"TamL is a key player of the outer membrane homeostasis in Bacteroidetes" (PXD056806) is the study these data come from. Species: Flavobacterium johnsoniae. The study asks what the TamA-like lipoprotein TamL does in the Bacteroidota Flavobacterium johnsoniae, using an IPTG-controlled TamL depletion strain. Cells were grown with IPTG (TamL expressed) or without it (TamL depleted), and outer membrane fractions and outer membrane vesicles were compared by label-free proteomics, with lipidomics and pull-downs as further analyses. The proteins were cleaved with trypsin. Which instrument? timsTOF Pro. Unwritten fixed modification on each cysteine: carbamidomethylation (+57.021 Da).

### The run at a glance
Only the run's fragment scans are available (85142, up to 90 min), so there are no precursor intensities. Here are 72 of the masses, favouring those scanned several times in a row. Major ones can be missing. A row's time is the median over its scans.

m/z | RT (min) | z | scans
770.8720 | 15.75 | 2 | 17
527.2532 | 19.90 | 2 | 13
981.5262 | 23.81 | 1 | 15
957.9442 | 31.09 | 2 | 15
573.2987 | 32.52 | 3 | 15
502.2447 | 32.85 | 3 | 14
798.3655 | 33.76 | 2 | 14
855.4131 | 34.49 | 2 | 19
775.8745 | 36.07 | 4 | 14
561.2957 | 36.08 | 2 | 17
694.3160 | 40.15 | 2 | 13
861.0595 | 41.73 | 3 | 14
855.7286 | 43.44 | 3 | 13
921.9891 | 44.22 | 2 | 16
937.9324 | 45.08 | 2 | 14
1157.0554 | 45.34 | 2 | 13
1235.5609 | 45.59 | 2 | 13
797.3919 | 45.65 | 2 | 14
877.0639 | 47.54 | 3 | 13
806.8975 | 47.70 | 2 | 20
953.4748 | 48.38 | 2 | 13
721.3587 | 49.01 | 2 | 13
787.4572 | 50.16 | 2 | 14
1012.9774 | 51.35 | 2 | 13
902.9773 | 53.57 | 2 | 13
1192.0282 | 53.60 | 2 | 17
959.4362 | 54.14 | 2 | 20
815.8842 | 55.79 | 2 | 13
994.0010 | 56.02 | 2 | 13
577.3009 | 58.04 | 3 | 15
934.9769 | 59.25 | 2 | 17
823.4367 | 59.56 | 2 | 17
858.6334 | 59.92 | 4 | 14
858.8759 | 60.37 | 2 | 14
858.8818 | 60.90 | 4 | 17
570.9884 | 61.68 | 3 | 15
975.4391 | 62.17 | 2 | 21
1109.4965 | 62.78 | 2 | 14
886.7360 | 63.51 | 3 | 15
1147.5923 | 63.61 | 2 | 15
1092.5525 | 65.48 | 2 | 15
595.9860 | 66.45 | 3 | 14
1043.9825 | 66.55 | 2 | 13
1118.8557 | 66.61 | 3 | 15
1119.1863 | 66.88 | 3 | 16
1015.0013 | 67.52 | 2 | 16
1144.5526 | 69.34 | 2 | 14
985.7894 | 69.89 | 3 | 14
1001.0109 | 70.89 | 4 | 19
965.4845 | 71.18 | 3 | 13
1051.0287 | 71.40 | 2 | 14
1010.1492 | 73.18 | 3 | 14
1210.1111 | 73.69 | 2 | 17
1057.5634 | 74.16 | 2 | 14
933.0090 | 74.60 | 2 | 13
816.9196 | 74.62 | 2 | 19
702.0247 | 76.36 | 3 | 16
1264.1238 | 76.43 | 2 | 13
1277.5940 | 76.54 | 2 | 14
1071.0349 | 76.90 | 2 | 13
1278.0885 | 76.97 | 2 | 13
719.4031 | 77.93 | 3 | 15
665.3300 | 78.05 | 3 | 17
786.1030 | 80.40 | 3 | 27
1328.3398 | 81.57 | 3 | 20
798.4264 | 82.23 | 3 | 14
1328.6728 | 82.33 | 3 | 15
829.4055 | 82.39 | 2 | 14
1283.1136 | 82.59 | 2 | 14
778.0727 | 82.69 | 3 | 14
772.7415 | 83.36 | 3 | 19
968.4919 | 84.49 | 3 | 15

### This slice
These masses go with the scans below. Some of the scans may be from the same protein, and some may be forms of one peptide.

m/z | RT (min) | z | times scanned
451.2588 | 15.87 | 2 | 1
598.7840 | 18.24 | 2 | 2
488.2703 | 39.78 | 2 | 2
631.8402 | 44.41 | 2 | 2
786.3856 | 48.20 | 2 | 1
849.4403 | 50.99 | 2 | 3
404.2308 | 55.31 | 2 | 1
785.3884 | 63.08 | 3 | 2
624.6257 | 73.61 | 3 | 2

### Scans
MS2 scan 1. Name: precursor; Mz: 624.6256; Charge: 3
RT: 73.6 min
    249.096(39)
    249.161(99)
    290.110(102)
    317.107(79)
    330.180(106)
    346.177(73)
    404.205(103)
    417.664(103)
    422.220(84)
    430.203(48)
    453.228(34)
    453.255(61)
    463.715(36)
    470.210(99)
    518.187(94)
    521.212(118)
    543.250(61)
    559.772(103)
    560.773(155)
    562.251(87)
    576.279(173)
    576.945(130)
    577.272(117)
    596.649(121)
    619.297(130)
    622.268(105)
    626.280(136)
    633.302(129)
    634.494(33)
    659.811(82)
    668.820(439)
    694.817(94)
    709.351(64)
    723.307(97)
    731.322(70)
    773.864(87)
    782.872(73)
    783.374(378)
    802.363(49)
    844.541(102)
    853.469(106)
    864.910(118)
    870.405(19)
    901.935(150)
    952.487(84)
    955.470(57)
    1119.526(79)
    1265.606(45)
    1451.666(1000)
Peaks accounted for:
y4: 576.279
y7 +EHI: 955.470
y8 2+ +Y: 559.772
y9 +F: 1265.606
y9 2+: 633.302
y10 2+ +A: 668.820
y11 +D: 1451.666
y12 2+ +I: 782.872
y10-H2O 2+: 659.811
y12-H2O 2+: 773.864
b3-H2O: 290.110
Interpretation: GSYIDAFYEHINWEK - high, 99%
Source protein: Superoxide dismutase (SAMN05444388_105342, A0A1M5PEC3)

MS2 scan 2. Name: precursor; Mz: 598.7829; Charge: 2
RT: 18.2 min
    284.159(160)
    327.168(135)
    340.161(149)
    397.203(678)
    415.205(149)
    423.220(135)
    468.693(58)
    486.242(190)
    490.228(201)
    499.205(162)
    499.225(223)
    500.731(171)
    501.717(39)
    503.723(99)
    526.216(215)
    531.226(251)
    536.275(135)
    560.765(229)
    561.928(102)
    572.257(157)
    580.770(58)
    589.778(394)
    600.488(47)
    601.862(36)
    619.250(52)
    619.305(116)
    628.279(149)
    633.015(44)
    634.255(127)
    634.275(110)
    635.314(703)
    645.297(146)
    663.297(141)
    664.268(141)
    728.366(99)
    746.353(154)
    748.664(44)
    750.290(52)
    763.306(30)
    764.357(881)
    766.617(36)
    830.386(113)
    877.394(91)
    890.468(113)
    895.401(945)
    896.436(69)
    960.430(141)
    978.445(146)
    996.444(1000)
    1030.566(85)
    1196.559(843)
Peaks accounted for:
y3 +YSK: 397.203
y5 +TH: 635.314
y6 +E: 764.357
y7 +M: 895.401
y8 +T: 996.444
b6: 663.297
y6-H2O: 746.353
y7-H2O: 877.394
y8-H2O: 978.445
b3-H2O: 284.159
b4-H2O: 415.205
b6-H2O: 645.297
p-H2O 2+: 589.778
p: 1196.559
Interpretation: SLTMETHYSK - high, 99%
Source protein: Superoxide dismutase (SAMN05444388_105342, A0A1M5PEC3)

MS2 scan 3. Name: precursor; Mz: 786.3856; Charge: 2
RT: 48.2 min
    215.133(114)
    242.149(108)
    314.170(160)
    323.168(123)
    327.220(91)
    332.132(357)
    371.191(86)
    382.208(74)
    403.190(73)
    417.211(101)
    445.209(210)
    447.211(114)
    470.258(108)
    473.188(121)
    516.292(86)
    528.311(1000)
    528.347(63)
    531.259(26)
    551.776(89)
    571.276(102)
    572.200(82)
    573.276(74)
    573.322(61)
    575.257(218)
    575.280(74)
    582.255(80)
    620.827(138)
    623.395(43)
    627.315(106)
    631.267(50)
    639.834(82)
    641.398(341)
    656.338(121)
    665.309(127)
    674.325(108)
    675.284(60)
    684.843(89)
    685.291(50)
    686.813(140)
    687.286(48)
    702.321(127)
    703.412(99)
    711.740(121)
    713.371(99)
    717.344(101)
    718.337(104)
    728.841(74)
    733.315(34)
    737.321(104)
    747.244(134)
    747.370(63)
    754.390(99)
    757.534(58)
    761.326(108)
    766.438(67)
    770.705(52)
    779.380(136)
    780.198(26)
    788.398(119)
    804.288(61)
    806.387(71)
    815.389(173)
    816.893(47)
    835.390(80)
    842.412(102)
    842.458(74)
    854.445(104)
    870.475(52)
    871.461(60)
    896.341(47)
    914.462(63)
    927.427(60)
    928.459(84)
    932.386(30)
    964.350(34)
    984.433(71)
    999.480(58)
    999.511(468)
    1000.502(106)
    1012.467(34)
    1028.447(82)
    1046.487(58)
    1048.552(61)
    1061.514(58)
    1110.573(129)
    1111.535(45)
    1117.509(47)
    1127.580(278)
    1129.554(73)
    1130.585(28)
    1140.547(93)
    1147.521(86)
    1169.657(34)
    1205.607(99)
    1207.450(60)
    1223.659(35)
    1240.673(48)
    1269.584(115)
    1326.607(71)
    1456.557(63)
Peaks accounted for:
y5: 528.311
y6 +L: 641.398
y8 +ND: 870.475
y9 +E: 999.511
y10 +Q: 1127.580
y11 +L: 1240.673
y11 2+: 620.827
b3 +MAE: 332.132
b4 +L: 445.209
b5 +Q: 573.276
b6 +E: 702.321
b11: 1269.584
b12 +G: 1326.607
b6-NH3: 685.291
a6: 674.325
int(AEL): 314.170
int(PQGV): 382.208
Interpretation: MAELQENDLPQGVK - fairly high, 90%
Source protein: Cobalt-zinc-cadmium resistance protein CzcA (SAMN05444388_11475, A0A1M5UNZ8)

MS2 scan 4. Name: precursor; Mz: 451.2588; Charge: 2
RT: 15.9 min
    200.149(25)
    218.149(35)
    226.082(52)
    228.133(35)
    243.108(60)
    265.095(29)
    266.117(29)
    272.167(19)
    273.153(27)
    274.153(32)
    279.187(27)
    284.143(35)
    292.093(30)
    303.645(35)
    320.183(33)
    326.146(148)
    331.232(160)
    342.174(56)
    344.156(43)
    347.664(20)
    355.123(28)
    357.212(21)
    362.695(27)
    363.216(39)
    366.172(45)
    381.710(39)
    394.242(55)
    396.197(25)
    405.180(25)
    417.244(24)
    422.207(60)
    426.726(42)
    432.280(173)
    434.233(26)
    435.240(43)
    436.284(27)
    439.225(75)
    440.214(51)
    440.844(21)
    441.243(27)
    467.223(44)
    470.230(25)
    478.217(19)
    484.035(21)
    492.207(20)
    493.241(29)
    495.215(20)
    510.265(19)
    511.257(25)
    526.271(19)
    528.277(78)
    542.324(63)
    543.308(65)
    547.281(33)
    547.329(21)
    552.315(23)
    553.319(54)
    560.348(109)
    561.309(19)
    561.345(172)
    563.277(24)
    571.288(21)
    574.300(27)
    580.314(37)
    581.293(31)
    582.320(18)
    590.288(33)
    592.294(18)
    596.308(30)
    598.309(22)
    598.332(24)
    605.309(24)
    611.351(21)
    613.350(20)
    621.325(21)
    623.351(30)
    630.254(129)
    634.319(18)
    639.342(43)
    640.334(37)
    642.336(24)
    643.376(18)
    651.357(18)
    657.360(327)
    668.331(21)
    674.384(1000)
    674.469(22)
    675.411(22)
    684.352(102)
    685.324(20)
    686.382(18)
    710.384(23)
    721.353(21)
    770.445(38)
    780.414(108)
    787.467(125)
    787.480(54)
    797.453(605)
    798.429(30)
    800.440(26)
Peaks accounted for:
y2 +AK: 218.149
y3 +L: 331.232
y4 +T: 432.280
y5 +Q: 560.348
y6 +N: 674.384
y7 +L: 787.467
y7 2+: 394.242
b2 +NL: 228.133
b3 +N: 342.174
b4 +Q: 470.230
b5 +T: 571.288
y5-H2O: 542.324
y5-NH3: 543.308
y6-NH3: 657.360
y7-NH3: 770.445
int(NQT-H2O): 326.146
int(NQT): 344.156
Interpretation: NLNQTLAK - high, 99%
Source protein: Phospholipid/cholesterol/gamma-HCH transport system substrate-binding protein (SAMN05444388_10254, A0A1M5IDS1)

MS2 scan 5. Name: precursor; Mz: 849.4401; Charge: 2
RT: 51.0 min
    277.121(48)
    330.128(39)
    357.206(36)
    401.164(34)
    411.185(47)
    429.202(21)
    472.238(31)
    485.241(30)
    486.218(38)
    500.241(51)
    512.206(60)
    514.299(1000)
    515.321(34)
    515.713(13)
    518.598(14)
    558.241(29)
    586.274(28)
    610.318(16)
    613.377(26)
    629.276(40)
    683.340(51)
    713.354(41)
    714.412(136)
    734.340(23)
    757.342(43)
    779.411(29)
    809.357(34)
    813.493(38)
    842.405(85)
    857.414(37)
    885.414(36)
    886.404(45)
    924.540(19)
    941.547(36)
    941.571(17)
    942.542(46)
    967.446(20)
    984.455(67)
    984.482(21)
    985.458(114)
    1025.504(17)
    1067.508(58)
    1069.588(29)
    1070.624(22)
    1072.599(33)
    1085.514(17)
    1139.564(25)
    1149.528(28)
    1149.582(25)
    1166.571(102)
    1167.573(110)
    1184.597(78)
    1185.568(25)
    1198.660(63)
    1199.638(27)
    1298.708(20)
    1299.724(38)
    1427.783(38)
Peaks accounted for:
y4: 514.299
y5 +V: 613.377
y6 +T: 714.412
y7 +V: 813.493
y8 +Q: 941.547
y9 +Q: 1069.588
y10 +E: 1198.660
b4: 401.164
b5 +V: 500.241
b6 +E: 629.276
b7 +Q: 757.342
b9 +QV: 984.455
b10 +T: 1085.514
b11 +V: 1184.597
b9-NH3: 967.446
b10-H2O: 1067.508
b11-H2O: 1166.571
b11-NH3: 1167.573
int(AEEV): 429.202
int(VEQQ): 485.241
int(EVEQ): 486.218
Interpretation: AAEEVEQQVTVPIER - high, 99%
Source protein: Cobalt-zinc-cadmium resistance protein CzcA (SAMN05444388_11475, A0A1M5UNZ8)

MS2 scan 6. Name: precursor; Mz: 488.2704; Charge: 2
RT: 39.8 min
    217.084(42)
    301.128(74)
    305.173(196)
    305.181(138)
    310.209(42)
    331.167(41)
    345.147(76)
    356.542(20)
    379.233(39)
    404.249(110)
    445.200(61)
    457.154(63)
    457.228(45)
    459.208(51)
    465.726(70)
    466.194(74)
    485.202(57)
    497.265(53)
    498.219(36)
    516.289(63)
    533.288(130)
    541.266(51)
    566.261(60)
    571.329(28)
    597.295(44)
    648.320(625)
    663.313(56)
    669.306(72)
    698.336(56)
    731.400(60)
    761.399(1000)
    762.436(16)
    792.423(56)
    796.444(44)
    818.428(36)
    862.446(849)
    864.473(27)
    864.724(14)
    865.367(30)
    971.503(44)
Peaks accounted for:
y3 +TGK: 305.181
y4 +V: 404.249
y5 +E: 533.288
y6 +D: 648.320
y7 +I: 761.399
y8 +T: 862.446
b3-H2O: 310.209
int(IDEV): 457.228
int(TIDE): 459.208
Interpretation: ITIDEVTGK - high, 99%
Source protein: Phospholipid/cholesterol/gamma-HCH transport system substrate-binding protein (SAMN05444388_10254, A0A1M5IDS1)

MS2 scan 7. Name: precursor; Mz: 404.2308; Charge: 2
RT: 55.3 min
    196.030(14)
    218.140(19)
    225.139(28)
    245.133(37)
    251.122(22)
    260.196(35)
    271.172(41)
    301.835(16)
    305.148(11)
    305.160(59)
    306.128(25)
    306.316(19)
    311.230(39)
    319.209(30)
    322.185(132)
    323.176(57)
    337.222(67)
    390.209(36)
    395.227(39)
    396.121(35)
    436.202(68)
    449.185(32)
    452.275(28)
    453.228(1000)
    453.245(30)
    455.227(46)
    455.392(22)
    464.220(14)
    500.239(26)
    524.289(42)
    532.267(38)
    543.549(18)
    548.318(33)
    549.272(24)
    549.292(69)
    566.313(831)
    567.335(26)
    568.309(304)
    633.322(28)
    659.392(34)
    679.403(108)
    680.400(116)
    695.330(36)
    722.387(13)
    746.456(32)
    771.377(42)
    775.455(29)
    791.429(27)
Peaks accounted for: -
Interpretation: no peptide assigned

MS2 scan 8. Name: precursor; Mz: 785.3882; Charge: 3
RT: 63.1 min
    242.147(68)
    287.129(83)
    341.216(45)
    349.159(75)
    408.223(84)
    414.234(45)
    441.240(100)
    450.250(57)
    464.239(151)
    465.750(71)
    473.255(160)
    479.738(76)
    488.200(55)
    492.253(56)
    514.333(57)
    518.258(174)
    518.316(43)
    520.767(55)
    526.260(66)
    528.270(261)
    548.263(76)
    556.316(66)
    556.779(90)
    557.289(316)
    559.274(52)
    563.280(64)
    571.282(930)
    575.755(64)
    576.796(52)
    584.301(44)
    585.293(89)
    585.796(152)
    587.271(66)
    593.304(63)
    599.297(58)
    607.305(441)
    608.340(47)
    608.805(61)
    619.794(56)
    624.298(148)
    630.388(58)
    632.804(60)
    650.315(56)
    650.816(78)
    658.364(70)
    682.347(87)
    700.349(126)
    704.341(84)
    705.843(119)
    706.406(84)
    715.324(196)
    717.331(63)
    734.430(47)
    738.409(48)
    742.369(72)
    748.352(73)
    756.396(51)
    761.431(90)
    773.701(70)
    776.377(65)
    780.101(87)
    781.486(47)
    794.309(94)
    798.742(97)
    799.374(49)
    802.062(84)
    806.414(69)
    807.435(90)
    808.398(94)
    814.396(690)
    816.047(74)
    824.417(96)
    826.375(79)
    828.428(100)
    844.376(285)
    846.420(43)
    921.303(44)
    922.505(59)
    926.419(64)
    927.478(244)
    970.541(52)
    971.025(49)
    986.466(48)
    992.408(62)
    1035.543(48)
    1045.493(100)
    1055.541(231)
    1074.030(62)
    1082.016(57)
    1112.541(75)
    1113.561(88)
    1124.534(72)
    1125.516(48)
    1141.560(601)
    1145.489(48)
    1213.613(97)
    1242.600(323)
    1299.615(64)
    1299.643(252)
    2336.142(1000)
Peaks accounted for:
y3 +FNK: 408.223
y5 +TD: 624.298
y7 +GY: 844.376
y10 +PSL: 1141.560
y10 2+: 571.282
y11 +T: 1242.600
y12 +G: 1299.615
y12 2+: 650.315
b6: 715.324
b7 +V: 814.396
b8 +L: 927.478
b8 2+: 464.239
b9 +Q: 1055.541
b9 2+: 528.270
b10 +G: 1112.541
b10 2+: 556.779
b11 +T: 1213.613
b11 2+: 607.305
y7-H2O: 826.375
y10-NH3: 1124.534
y13-NH3 2+: 705.843
b6-H2O 2+: 349.159
b10-NH3 2+: 548.263
int(VLQ): 341.216
int(KDDE): 488.200
int(PSLGY): 518.258
y12 2+ 13C: 650.816
Interpretation: NIKDDEVLQGTPSLGYTDFNK - fairly high, 90%
Source protein: UDP-3-O-acylglucosamine N-acyltransferase (lpxD, A0A1M5SPK6)

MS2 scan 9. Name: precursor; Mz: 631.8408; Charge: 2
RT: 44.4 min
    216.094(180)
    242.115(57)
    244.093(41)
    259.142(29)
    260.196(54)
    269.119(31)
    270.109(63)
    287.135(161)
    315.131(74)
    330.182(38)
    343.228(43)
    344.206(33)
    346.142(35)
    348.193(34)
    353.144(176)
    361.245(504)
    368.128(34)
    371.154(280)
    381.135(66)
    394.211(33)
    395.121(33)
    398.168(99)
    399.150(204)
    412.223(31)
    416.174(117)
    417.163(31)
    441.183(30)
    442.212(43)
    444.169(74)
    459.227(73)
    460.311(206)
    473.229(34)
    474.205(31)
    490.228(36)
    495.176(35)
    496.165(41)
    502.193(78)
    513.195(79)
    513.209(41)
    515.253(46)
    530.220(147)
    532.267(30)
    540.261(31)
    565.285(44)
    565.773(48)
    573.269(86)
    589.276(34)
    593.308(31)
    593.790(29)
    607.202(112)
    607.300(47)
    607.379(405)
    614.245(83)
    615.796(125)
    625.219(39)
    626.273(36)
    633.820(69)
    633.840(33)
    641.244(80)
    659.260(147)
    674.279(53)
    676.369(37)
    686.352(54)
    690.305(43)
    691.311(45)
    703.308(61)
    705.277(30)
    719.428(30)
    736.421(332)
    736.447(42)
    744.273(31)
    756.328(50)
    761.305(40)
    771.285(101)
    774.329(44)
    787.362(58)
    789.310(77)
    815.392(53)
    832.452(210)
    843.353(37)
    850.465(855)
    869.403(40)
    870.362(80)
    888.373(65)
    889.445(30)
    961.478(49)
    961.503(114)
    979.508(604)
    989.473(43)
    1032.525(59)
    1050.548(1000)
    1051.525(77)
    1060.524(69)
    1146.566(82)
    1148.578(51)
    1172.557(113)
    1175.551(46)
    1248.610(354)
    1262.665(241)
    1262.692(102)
Peaks accounted for: -
Interpretation: unidentified

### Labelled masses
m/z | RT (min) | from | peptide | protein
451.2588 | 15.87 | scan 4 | NLNQTLAK | Phospholipid/cholesterol/gamma-HCH transport system substrate-binding protein (A0A1M5IDS1)
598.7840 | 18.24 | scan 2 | SLTMETHYSK | Superoxide dismutase (A0A1M5PEC3)
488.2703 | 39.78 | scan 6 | ITIDEVTGK | Phospholipid/cholesterol/gamma-HCH transport system substrate-binding protein (A0A1M5IDS1)
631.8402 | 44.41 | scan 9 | no label | -
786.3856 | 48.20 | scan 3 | MAELQENDLPQGVK | Cobalt-zinc-cadmium resistance protein CzcA (A0A1M5UNZ8)
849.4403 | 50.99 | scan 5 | AAEEVEQQVTVPIER | Cobalt-zinc-cadmium resistance protein CzcA (A0A1M5UNZ8)
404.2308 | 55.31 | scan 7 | no label | -
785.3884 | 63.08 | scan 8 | NIKDDEVLQGTPSLGYTDFNK | lpxD
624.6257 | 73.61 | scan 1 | GSYIDAFYEHINWEK | Superoxide dismutase (A0A1M5PEC3)

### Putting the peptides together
- Scans 1 and 2: 2 peptides of Superoxide dismutase (SAMN05444388_105342, A0A1M5PEC3). These scans cover residues 74-83 and 231-245 of its 260 residues.
- Scans 3 and 5: 2 peptides of Cobalt-zinc-cadmium resistance protein CzcA (SAMN05444388_11475, A0A1M5UNZ8). These scans cover residues 57-71 and 310-323 of its 1036 residues.
- Scans 4 and 6: 2 peptides of Phospholipid/cholesterol/gamma-HCH transport system substrate-binding protein (SAMN05444388_10254, A0A1M5IDS1). These scans cover residues 68-76 and 239-246 of its 321 residues.